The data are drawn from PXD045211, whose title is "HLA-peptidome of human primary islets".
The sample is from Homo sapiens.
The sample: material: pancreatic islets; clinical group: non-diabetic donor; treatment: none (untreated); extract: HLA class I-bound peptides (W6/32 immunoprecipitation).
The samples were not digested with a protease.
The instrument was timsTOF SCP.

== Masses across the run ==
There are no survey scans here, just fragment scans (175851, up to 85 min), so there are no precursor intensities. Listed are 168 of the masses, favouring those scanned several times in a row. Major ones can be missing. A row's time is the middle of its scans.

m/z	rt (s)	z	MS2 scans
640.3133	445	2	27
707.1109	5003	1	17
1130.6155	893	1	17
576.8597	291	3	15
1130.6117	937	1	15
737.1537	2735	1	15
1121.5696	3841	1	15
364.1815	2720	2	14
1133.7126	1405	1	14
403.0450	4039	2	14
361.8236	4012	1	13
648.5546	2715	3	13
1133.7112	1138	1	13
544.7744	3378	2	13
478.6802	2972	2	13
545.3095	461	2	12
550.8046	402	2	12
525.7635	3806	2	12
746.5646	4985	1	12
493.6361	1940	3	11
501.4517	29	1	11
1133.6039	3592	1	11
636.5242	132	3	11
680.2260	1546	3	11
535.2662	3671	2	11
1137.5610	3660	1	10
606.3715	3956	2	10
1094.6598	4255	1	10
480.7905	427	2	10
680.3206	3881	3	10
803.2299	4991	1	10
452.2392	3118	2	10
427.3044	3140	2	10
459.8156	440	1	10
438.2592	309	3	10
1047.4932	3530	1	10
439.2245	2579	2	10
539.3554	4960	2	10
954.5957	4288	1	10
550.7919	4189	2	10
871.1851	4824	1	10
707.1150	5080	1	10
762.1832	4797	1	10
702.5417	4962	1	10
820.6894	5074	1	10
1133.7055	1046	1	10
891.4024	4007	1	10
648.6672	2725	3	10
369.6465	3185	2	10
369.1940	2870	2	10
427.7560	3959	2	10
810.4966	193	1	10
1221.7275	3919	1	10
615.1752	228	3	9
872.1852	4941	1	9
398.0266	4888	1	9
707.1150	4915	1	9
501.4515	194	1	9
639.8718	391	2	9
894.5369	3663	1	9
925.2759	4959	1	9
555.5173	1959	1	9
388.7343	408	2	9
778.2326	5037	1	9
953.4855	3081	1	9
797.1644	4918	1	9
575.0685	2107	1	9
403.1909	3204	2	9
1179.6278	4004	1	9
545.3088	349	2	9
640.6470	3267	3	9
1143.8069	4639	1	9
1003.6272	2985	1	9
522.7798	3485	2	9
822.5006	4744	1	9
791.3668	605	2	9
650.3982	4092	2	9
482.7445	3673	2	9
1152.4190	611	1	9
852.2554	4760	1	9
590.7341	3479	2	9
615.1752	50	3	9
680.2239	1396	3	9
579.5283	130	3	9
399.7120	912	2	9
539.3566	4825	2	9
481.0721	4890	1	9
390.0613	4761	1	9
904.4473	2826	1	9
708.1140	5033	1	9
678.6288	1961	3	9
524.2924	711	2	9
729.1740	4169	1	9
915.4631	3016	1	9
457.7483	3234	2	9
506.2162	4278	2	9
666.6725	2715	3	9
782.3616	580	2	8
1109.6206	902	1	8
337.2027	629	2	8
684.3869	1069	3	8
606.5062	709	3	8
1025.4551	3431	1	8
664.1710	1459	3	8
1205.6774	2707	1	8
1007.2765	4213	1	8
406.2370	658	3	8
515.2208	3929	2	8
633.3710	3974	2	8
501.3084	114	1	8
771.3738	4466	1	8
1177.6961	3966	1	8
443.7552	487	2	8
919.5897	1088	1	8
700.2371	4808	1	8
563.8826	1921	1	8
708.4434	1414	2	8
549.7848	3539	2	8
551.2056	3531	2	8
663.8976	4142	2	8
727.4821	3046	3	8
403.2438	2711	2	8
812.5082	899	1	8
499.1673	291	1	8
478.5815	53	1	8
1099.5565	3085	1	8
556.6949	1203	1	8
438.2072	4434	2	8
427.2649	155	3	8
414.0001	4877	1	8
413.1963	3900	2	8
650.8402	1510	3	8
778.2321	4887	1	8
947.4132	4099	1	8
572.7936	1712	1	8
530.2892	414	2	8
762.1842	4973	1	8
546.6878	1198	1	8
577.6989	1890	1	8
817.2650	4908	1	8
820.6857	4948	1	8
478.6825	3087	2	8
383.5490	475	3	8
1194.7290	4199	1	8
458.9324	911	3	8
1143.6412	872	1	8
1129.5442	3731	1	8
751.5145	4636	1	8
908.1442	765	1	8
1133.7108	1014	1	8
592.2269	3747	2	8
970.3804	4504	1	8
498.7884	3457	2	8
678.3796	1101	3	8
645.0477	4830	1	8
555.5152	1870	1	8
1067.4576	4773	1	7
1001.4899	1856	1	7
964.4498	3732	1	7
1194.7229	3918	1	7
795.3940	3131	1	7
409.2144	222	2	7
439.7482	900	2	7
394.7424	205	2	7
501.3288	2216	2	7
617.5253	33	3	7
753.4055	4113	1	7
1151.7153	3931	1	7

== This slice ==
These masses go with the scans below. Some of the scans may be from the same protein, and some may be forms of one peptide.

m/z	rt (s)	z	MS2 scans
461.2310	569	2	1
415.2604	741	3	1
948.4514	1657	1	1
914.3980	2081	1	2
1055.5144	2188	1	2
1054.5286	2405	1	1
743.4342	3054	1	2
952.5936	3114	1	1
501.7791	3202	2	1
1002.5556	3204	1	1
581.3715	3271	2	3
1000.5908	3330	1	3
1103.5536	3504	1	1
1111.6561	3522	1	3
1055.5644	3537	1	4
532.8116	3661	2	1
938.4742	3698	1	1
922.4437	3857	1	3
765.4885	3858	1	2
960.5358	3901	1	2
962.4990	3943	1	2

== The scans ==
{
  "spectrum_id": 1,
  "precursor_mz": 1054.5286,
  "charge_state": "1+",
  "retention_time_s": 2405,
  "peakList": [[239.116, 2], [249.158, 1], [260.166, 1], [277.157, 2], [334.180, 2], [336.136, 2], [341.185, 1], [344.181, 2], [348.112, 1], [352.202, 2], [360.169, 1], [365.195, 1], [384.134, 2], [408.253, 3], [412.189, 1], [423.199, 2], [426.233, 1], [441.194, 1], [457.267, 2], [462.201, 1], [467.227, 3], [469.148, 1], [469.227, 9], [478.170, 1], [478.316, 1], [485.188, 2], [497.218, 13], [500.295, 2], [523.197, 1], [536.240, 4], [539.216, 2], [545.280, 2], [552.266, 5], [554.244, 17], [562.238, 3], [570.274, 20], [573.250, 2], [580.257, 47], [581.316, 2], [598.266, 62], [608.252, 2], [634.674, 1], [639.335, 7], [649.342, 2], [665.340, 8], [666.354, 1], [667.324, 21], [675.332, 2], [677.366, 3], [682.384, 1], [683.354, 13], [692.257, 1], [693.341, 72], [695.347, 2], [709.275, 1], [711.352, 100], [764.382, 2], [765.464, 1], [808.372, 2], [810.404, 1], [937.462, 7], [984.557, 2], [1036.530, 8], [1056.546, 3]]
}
Assignment: LMDHTIPEV (confident)
Fragment matches:
internal-HT 239.116
y3 344.181
internal-HTI 352.202
b3 360.169
internal-MDH 384.134
y4 457.267
internal-DHTI 467.227
a4 469.227
internal-MDHT 485.188
b4 497.218
a5 570.274
b5-H2O 580.257
b5 598.266
y6-H2O 677.366
a6 683.354
b6-H2O 693.341
b6 711.352
y7 810.404
b8 937.462
precursor-H2O 1036.530

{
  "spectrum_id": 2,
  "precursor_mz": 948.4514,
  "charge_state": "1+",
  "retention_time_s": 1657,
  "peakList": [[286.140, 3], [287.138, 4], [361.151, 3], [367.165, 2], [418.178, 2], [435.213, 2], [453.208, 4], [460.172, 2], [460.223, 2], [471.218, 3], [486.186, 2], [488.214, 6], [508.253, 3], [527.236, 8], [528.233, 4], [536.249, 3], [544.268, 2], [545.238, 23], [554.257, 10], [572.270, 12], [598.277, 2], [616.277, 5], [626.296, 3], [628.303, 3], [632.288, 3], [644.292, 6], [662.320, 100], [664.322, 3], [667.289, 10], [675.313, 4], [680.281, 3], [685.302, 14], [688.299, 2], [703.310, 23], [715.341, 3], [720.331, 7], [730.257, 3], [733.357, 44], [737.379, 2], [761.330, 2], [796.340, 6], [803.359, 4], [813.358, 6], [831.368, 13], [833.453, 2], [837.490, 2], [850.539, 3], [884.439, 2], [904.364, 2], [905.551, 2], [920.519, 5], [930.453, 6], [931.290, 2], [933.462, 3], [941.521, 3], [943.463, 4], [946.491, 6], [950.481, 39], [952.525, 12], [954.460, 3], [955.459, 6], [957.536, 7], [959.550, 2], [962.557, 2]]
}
Assignment: SQAPSTMQV (confident)
Fragment matches:
internal-PST 286.140
b3 287.138
internal-TMQ 361.151
b4-NH3 367.165
b5-H2O 453.208
y4-H2O 460.223
b5 471.218
a6 544.268
internal-PSTMQ 545.238
b6-H2O 554.257
b6 572.270
y6 662.320
a7 675.313
b7-H2O 685.302
b7 703.310
y7-H2O 715.341
y7 733.357
b8-H2O 813.358
b8 831.368

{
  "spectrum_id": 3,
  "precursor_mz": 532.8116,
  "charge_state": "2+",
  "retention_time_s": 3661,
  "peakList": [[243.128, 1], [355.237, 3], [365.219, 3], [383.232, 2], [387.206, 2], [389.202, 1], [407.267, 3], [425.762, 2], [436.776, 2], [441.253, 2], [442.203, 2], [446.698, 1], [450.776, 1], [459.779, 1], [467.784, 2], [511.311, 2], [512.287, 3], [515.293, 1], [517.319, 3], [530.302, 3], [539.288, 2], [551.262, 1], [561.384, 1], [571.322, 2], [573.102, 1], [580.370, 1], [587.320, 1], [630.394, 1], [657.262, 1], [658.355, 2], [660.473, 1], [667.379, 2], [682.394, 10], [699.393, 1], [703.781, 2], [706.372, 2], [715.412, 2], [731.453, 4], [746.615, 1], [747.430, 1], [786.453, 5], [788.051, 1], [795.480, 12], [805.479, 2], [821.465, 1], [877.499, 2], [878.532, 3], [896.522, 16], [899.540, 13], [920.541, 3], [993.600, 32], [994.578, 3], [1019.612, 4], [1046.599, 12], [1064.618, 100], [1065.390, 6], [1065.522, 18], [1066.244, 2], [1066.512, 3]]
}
Assignment: APTLFQKLF (confident)
Fragment matches:
a4 355.237
b4-H2O 365.219
b4 383.232
y3 407.267
b5-H2O 512.287
y4-H2O 517.319
b5 530.302
internal-PTLFQ 587.320
b6 658.355
y5 682.394
internal-PTLFQK 715.412
b7 786.453
y6 795.480
y7-H2O 878.532
y7 896.522
b8 899.540
precursor 1064.618

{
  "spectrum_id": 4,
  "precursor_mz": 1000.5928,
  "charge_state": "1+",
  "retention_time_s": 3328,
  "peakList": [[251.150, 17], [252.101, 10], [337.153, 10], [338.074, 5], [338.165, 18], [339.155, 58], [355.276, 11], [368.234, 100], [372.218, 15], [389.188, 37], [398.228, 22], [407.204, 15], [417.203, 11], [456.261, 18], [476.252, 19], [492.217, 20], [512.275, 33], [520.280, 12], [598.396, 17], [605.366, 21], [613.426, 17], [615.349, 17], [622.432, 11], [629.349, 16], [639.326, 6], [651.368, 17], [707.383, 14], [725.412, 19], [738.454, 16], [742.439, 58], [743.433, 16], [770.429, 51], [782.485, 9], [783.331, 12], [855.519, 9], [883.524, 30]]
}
Assignment: FASTILHLV (confident)
Fragment matches:
y3 368.234
b4-H2O 389.188
b4 407.204
b5 520.280
b6-H2O 615.349
a7 742.439
a7 13C 743.433
b7 770.429
y7 782.485
a8 855.519
b8 883.524

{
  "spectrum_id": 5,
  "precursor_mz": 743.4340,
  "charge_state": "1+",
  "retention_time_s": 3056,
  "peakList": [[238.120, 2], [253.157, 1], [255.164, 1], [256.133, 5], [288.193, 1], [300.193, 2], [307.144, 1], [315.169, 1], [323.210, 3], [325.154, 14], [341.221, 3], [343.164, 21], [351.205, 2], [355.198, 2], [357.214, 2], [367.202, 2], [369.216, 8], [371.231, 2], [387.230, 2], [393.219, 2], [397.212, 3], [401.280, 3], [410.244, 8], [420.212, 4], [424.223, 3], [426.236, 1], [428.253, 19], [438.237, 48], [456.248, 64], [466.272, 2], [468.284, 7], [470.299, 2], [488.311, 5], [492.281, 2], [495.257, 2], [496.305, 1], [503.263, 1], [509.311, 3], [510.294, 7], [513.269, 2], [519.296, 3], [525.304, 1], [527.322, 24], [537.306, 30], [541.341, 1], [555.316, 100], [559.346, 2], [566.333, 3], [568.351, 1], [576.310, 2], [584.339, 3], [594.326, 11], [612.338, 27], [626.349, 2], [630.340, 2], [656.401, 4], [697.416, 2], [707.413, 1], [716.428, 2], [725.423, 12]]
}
Assignment: SPASLVGL (confident)
Fragment matches:
b3 256.133
y3 288.193
internal-SLV 300.193
a4 315.169
b4-H2O 325.154
b4 343.164
internal-SLVG 357.214
internal-PASL 369.216
internal-ASLV 371.231
y4 401.280
a5 428.253
b5-H2O 438.237
b5 456.248
internal-PASLV 468.284
y5-H2O 470.299
y5 488.311
internal-PASLVG 525.304
a6 527.322
b6-H2O 537.306
y6-H2O 541.341
b6 555.316
y6 559.346
a7 584.339
b7-H2O 594.326
b7 612.338
y7 656.401
precursor-H2O 725.423

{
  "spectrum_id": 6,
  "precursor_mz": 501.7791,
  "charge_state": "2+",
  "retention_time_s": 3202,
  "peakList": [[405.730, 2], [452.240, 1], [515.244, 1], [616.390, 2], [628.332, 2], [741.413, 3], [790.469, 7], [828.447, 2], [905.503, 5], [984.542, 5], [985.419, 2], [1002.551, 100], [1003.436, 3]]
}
Assignment: PDSSKLLSGV (confident)
Fragment matches:
b5 515.244
b6 628.332
b7 741.413
y8 790.469
b8 828.447
y9 905.503
precursor 1002.551

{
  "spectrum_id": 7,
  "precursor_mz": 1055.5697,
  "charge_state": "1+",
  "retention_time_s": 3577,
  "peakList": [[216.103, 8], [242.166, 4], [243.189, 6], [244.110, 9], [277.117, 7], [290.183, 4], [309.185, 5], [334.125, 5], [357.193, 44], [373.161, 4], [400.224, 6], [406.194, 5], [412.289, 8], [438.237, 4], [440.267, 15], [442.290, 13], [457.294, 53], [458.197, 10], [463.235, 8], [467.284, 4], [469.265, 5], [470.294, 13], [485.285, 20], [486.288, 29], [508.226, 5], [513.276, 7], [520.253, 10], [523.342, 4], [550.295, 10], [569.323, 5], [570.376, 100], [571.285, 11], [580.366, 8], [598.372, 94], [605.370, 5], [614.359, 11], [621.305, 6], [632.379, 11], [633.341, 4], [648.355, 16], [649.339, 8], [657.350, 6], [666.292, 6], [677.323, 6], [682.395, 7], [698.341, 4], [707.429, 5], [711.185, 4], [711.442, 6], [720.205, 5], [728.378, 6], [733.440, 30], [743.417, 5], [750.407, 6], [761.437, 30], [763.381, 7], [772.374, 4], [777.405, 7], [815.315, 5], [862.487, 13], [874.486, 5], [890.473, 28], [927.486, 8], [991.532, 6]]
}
Assignment: KLGWIYEF (probable)
Fragment matches:
y2-H2O 277.117
internal-LGW 357.193
internal-IYE 406.194
a4 457.294
y3 458.197
internal-WIY 463.235
b4-H2O 467.284
b4 485.285
internal-GWIY 520.253
a5 570.376
y4 571.285
b5-H2O 580.366
b5 598.372
a6 733.440
b6-H2O 743.417
b6 761.437
a7 862.487
b7 890.473
y7 927.486

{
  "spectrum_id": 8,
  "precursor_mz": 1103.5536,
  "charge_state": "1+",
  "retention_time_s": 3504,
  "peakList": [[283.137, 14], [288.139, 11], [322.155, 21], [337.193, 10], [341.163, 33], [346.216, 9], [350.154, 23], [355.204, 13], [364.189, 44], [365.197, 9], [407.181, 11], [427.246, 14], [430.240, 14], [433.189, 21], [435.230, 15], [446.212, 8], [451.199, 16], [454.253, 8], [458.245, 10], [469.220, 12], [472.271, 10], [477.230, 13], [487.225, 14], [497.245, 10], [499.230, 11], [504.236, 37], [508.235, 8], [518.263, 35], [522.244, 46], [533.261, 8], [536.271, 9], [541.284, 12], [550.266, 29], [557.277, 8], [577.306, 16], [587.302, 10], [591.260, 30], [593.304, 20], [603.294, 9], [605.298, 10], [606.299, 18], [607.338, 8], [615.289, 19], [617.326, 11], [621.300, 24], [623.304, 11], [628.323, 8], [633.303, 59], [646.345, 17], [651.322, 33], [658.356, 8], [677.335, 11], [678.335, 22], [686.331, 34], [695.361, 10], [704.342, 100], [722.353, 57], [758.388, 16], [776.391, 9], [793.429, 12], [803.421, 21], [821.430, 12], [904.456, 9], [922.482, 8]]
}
Assignment: SIYWTAVTY (confident)
Fragment matches:
y2 283.137
b3 364.189
b3 13C 365.197
internal-YWT-H2O 433.189
y4-H2O 435.230
internal-YWT 451.199
internal-WTAV 458.245
internal-YWTA 522.244
y5-H2O 536.271
b4 550.266
b5-H2O 633.303
b5 651.322
b6-H2O 704.342
b6 722.353
a7 793.429
b7-H2O 803.421
b7 821.430
b8-H2O 904.456
b8 922.482

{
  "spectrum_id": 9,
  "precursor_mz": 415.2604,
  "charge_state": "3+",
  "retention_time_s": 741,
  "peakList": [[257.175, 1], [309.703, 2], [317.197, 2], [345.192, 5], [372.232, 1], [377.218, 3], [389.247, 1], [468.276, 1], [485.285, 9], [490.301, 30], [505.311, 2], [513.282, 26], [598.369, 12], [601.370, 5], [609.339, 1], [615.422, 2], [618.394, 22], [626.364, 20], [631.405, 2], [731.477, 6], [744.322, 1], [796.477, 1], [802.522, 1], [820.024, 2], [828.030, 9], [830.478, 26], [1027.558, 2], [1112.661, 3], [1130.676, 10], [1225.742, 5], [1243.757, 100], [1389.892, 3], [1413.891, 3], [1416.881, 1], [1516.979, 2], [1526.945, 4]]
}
Assignment: RTSPALKTTRL (confident)
Fragment matches:
y5 2+ 309.703
a3 317.197
b3 345.192
y3-NH3 372.232
y3 389.247
y9-NH3 2+ 485.285
y4 490.301
b5 513.282
a6 598.369
y5-NH3 601.370
b6-NH3 609.339
y5 618.394
b6 626.364
y6 731.477
y7 802.522
b10 1112.661
precursor 1243.757

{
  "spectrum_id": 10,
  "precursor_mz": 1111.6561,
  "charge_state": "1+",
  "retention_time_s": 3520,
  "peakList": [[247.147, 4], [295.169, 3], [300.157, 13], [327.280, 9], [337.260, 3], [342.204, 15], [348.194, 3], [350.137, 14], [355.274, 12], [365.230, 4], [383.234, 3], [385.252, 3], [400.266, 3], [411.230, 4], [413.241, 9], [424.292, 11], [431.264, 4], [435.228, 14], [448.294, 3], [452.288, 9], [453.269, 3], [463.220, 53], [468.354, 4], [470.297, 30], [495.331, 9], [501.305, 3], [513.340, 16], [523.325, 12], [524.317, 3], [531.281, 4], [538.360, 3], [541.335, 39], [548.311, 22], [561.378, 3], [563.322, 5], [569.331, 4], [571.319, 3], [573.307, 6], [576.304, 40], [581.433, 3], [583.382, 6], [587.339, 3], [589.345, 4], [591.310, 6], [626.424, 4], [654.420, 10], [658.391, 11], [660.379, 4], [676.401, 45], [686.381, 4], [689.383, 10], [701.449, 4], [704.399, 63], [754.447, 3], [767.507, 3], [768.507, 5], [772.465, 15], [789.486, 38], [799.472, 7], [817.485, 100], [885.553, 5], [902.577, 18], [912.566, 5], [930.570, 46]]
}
Assignment: KLLDAYLLY (confident)
Fragment matches:
y2 295.169
internal-LDA 300.157
a3 327.280
internal-LLD 342.204
internal-AYL 348.194
internal-DAY 350.137
b3 355.274
internal-LLDA 413.241
b4-H2O 452.288
b4-NH3 453.269
internal-LDAY 463.220
b4 470.297
a5 513.340
b5-H2O 523.325
b5-NH3 524.317
b5 541.335
y4 571.319
a6 676.401
b6-H2O 686.381
b6 704.399
a7 789.486
b7-H2O 799.472
b7 817.485
a8 902.577
b8-H2O 912.566
b8 930.570

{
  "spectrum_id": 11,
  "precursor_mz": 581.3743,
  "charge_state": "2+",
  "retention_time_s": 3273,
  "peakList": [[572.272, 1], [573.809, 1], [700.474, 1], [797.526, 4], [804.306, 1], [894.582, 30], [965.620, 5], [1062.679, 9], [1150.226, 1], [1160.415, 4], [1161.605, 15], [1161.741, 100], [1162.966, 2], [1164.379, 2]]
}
Assignment: VPAPPTVLRVL (confident)
Fragment matches:
y6 700.474
y7 797.526
y8 894.582
y9 965.620
y10 1062.679
precursor 1161.741

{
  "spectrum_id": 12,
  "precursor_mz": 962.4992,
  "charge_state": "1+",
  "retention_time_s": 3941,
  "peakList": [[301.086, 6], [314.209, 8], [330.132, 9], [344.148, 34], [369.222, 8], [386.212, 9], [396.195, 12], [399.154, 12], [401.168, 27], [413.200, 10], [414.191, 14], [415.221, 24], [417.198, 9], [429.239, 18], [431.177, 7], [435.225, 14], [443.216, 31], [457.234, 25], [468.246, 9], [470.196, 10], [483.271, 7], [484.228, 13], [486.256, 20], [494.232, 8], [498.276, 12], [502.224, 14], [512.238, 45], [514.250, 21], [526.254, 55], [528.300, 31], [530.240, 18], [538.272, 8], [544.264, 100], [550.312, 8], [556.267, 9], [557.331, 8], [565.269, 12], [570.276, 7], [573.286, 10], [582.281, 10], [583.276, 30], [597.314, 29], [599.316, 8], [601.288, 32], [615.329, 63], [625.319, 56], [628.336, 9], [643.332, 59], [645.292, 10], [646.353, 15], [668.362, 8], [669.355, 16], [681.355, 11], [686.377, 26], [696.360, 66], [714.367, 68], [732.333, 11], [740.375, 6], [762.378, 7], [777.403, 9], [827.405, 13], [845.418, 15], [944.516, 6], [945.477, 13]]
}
Assignment: SILDDVAMV (likely); SIVEDGLMV (unlikely)
More than one sequence is compatible with the scan.
Fragment matches for the first candidate:
b3 314.209
internal-DDV 330.132
internal-LDD 344.148
internal-DDVA 401.168
b4 429.239
internal-LDDV 443.216
internal-ILDD 457.234
b5-H2O 526.254
b5 544.264
a6 615.329
b6-H2O 625.319
b6 643.332
a7 686.377
b7-H2O 696.360
b7 714.367
y7 762.378
b8-H2O 827.405
b8 845.418
precursor-NH3 945.477

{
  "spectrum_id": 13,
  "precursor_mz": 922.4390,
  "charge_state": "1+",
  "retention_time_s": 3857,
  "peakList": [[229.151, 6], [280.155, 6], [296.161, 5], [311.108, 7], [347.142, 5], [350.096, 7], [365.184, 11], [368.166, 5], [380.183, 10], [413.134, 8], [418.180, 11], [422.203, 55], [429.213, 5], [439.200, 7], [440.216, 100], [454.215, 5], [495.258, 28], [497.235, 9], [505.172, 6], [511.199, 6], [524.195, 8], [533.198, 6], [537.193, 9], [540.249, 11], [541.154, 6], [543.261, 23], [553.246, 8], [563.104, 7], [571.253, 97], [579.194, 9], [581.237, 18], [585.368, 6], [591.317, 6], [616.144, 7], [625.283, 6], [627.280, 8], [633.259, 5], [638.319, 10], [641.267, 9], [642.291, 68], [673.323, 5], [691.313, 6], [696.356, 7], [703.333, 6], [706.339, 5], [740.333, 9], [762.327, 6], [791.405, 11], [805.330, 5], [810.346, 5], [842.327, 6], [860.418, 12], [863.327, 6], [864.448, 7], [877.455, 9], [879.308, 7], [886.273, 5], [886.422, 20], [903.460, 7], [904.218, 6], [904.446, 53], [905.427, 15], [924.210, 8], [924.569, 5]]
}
Assignment: (pyro)-QIASGMAYV (confident)
Fragment matches:
b3 296.161
internal-ASGM 347.142
b4-H2O 365.184
b5-H2O 422.203
b5 440.216
y5 540.249
a6 543.261
b6-H2O 553.246
b6 571.253
y6 627.280
b7 642.291

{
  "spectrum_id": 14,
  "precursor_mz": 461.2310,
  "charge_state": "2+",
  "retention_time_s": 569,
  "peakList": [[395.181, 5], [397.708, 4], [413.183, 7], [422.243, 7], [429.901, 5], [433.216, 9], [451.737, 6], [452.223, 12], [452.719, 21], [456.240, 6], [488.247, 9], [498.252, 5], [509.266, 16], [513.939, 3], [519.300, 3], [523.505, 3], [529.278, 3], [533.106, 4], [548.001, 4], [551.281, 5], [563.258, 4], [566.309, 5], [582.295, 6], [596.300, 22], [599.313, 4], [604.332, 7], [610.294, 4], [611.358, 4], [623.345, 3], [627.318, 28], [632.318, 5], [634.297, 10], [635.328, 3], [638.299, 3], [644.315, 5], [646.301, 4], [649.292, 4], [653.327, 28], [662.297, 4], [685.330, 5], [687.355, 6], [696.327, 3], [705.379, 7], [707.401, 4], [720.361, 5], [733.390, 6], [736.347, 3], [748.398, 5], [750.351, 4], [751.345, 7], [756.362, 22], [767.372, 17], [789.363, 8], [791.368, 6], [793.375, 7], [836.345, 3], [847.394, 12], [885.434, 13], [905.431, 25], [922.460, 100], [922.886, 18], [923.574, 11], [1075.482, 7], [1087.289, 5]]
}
Assignment: GPNGSSGKAF (confident)
Fragment matches:
b5-H2O 395.181
b5 413.183
y4 422.243
precursor-H2O 2+ 452.223
precursor-NH3 2+ 452.719
y5 509.266
y6 596.300
y7-H2O 635.328
y7 653.327
b8 685.330
y8-NH3 750.351
b9 756.362
y8 767.372
y9-NH3 847.394

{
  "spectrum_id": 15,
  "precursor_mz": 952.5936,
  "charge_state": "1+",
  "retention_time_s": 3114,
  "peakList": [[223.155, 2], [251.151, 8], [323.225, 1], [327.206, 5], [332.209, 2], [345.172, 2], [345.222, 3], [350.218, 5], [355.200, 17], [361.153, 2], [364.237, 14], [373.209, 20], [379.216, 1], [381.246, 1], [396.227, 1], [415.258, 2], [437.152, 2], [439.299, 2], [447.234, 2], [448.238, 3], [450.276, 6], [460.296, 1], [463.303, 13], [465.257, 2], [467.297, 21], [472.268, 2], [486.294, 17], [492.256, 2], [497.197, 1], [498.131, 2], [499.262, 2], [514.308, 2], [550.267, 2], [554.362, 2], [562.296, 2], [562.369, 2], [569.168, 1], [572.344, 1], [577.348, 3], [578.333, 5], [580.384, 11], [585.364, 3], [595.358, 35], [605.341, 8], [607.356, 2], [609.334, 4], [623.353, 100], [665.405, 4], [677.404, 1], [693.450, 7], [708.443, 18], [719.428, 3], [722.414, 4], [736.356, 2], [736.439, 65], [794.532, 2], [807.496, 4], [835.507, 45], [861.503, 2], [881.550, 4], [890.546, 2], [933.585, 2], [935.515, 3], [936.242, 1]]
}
Assignment: ASTILHLVV (confident)
Fragment matches:
internal-LH-CO 223.155
internal-LH 251.151
internal-HLV 350.218
b4-H2O 355.200
internal-ILH 364.237
b4 373.209
internal-STIL 415.258
internal-LHLV 463.303
y4 467.297
b5 486.294
y5 580.384
a6 595.358
b6-H2O 605.341
b6 623.353
a7 708.443
b7 736.439
b8 835.507
y8 881.550

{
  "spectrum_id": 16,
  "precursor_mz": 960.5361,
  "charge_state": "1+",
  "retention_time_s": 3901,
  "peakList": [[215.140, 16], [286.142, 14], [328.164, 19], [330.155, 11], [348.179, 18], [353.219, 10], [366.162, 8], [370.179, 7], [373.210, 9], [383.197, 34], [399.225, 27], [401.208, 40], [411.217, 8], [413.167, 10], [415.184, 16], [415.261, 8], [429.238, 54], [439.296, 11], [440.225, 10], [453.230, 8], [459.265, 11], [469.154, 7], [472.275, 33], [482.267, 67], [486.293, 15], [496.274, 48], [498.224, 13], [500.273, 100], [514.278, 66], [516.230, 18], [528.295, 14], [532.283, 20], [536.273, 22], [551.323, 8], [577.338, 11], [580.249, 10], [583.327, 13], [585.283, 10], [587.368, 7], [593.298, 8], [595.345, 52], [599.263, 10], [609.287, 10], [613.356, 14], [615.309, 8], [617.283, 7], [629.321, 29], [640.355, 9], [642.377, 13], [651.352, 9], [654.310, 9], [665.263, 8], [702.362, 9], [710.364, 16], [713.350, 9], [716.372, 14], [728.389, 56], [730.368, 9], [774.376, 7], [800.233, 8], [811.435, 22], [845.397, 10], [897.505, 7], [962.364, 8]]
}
Assignment: TIVDALDTL (possible); TLVDALDTL (possible)
Mass alone cannot separate the I and L versions.
Fragment matches for the first candidate:
b2 215.140
internal-VDA 286.142
y3 348.179
internal-IVDA 399.225
internal-ALDT 401.208
b4-H2O 411.217
internal-DALD 415.184
b4 429.238
a5 472.275
b5-H2O 482.267
b5 500.273
y5-H2O 514.278
b6-H2O 595.345
b6 613.356
y6-H2O 629.321
b7-H2O 710.364
b7 728.389
b8-H2O 811.435

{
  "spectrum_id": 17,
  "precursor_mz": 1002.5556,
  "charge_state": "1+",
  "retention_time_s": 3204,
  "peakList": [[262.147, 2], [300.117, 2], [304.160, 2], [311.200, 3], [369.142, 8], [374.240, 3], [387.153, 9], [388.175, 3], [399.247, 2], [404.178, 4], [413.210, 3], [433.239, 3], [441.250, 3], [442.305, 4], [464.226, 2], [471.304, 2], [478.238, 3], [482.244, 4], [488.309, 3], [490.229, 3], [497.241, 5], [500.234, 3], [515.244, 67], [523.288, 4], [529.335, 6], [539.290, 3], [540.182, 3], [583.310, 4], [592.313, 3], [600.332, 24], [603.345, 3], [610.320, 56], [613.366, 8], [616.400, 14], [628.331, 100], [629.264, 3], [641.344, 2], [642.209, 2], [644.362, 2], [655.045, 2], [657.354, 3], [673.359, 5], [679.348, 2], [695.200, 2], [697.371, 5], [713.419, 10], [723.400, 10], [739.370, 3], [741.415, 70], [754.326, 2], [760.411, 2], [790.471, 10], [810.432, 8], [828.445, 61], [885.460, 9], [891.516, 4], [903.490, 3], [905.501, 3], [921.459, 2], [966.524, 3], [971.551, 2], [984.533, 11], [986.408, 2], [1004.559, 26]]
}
The same neutral mass as scan 6, at another charge and at about the same time. Recurring here: scan 6's b5, b6, b7, b8, y8 and y9.
Assignment: PDSSKLLSGV (confident)
Fragment matches:
y3 262.147
b3 300.117
b4 387.153
internal-SKLL 442.305
y5 488.309
b5-H2O 497.241
b5 515.244
a6 600.332
b6-H2O 610.320
y6 616.400
b6 628.331
a7 713.419
b7-H2O 723.400
b7 741.415
y8 790.471
b8-H2O 810.432
b8 828.445
b9 885.460
y9 905.501
precursor-H2O 984.533

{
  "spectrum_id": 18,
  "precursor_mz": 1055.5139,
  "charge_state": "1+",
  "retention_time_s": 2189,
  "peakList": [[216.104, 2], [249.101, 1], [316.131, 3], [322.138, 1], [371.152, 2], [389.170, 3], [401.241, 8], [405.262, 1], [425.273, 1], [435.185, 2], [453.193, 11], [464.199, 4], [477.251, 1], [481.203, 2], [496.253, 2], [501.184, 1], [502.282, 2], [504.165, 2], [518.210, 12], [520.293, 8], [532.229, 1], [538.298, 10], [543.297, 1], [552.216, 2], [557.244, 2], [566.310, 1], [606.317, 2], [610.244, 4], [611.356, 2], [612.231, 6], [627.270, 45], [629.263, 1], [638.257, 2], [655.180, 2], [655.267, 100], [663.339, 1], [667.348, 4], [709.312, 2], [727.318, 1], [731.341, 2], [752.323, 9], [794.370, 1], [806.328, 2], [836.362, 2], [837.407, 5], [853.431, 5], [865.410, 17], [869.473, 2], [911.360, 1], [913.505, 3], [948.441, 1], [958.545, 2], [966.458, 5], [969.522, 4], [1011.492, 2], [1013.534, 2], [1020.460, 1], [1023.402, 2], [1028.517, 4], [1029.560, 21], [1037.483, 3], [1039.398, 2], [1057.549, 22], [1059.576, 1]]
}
Assignment: AMWEHPITA (confident)
Fragment matches:
internal-WE 316.131
b3 389.170
y4 401.241
internal-WEH-H2O 435.185
internal-WEH 453.193
internal-EHPI 477.251
b4 518.210
y5-H2O 520.293
y5 538.298
a5 627.270
b5 655.267
y6 667.348
b6 752.323
a7 837.407
y7 853.431
b7 865.410
b8-H2O 948.441
b8 966.458
precursor-H2O 1037.483

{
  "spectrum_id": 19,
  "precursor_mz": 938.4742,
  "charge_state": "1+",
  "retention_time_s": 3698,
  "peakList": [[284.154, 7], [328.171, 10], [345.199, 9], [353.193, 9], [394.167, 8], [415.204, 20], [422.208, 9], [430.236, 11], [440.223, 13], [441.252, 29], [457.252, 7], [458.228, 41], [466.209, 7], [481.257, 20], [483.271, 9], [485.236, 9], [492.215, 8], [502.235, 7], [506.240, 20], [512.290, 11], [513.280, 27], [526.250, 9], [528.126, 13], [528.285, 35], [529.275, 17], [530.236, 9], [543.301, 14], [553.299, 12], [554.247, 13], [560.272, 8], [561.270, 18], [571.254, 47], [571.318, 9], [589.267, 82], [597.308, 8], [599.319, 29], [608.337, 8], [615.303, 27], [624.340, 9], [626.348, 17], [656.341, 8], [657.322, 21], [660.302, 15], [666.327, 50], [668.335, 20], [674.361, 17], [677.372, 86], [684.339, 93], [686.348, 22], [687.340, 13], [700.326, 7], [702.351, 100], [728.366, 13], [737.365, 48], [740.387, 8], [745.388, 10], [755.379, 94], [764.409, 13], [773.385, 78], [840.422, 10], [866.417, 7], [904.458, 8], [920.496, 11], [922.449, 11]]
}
Assignment: SSSPVMLAF (confident)
Fragment matches:
internal-PVM 328.171
internal-SPVM 415.204
a5 430.236
b5-H2O 440.223
internal-PVML 441.252
b5 458.228
y4 481.257
internal-PVMLA 512.290
a6 561.270
b6-H2O 571.254
b6 589.267
a7 674.361
y6 677.372
b7-H2O 684.339
b7 702.351
a8 745.388
b8-H2O 755.379
y7 764.409
b8 773.385

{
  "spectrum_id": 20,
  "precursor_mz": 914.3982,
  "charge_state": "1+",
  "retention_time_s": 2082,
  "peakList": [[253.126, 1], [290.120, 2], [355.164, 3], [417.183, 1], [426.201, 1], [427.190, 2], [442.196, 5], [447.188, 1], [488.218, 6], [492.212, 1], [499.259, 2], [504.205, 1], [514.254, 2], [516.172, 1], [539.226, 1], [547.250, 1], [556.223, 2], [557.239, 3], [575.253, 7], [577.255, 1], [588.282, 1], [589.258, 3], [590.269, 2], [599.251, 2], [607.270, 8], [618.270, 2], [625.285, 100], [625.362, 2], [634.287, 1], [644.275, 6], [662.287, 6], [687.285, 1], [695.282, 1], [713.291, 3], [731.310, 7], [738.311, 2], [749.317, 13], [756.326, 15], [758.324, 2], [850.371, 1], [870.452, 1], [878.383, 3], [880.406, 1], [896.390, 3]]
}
Assignment: SAMPTSSSF (confident)
Fragment matches:
b3 290.120
internal-MPTS 417.183
y4 427.190
b5 488.218
a6 547.250
b6-H2O 557.239
b6 575.253
y6-H2O 607.270
y6 625.285
a7 634.287
b7-H2O 644.275
b7 662.287
b8-H2O 731.310
y7-H2O 738.311
b8 749.317
y7 756.326
precursor-H2O 896.390

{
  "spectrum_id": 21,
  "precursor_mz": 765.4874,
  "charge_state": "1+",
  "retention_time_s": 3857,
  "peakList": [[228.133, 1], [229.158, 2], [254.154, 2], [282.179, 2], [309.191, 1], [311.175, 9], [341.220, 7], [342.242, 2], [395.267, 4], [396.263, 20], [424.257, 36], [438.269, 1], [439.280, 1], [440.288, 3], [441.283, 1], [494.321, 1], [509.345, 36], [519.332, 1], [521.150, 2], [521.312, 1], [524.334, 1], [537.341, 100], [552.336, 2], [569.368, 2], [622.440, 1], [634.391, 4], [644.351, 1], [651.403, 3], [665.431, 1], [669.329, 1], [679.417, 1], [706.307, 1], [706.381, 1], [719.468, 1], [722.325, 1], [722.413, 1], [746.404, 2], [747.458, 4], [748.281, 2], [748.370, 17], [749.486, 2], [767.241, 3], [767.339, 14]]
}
Assignment: PVGGLLPL (probable)
Fragment matches:
internal-GGL 228.133
y2 229.158
b3 254.154
b4 311.175
internal-GGLL 341.220
y3 342.242
a5 396.263
b5 424.257
a6 509.345
b6-H2O 519.332
b6 537.341
y6 569.368
b7 634.391

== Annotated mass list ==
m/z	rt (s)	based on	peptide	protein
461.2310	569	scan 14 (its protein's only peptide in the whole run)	GPNGSSGKAF	RAB27B (rests on one peptide)
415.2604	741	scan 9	RTSPALKTTRL	CEP170
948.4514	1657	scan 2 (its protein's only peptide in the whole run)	SQAPSTMQV	SRF (rests on one peptide)
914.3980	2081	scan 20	SAMPTSSSF	CEP170
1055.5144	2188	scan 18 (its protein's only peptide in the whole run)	AMWEHPITA	PPCDC (rests on one peptide)
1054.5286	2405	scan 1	LMDHTIPEV	SDCBP
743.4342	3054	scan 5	SPASLVGL	SDCBP
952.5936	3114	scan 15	ASTILHLVV	DAD1
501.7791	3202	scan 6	PDSSKLLSGV	MAN1A1
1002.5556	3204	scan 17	PDSSKLLSGV	MAN1A1
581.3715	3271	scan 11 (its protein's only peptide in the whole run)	VPAPPTVLRVL	WDR13 (rests on one peptide)
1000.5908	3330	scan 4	FASTILHLV	DAD1
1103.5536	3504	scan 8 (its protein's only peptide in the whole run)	SIYWTAVTY	MARCHF5 (rests on one peptide)
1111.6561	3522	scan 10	KLLDAYLLY	DAD1
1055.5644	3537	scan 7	KLGWIYEF	YPEL5
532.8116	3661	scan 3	APTLFQKLF	FNIP1
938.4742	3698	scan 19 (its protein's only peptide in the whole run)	SSSPVMLAF	TSNAX (rests on one peptide)
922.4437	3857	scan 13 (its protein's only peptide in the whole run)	(pyro)-QIASGMAYV	SRC (rests on one peptide)
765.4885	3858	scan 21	PVGGLLPL	MAN1A1
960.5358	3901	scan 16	TIVDALDTL (I or L uncertain)	MAN1A1 (or a close relative)
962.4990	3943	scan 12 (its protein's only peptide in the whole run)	SILDDVAMV (uncertain)	RBM25, if the peptide is right (rests on one peptide)

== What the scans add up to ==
- Scans 1 and 5: 2 peptides of Syntenin-1 (SDCBP, O00560). These scans cover residues 145-152 and 290-298 of its 298 residues.
- Scans 4, 10 and 15: 3 peptides of Dolichyl-diphosphooligosaccharide--protein glycosyltransferase subunit DAD1 (DAD1, P61803). These scans cover residues 25-33 and 99-108 of its 113 residues.
- Scans 6, 16, 17 and 21: 3 peptides of Mannosyl-oligosaccharide 1,2-alpha-mannosidase IA (MAN1A1, P33908). These scans cover residues 2-9, 63-72 and 240-248 of its 653 residues. 1 of the peptides could also come from a close relative.
- Scans 9 and 20: 2 peptides of Centrosomal protein of 170 kDa (CEP170, Q5SW79). These scans cover residues 1258-1268 and 1273-1281 of its 1584 residues.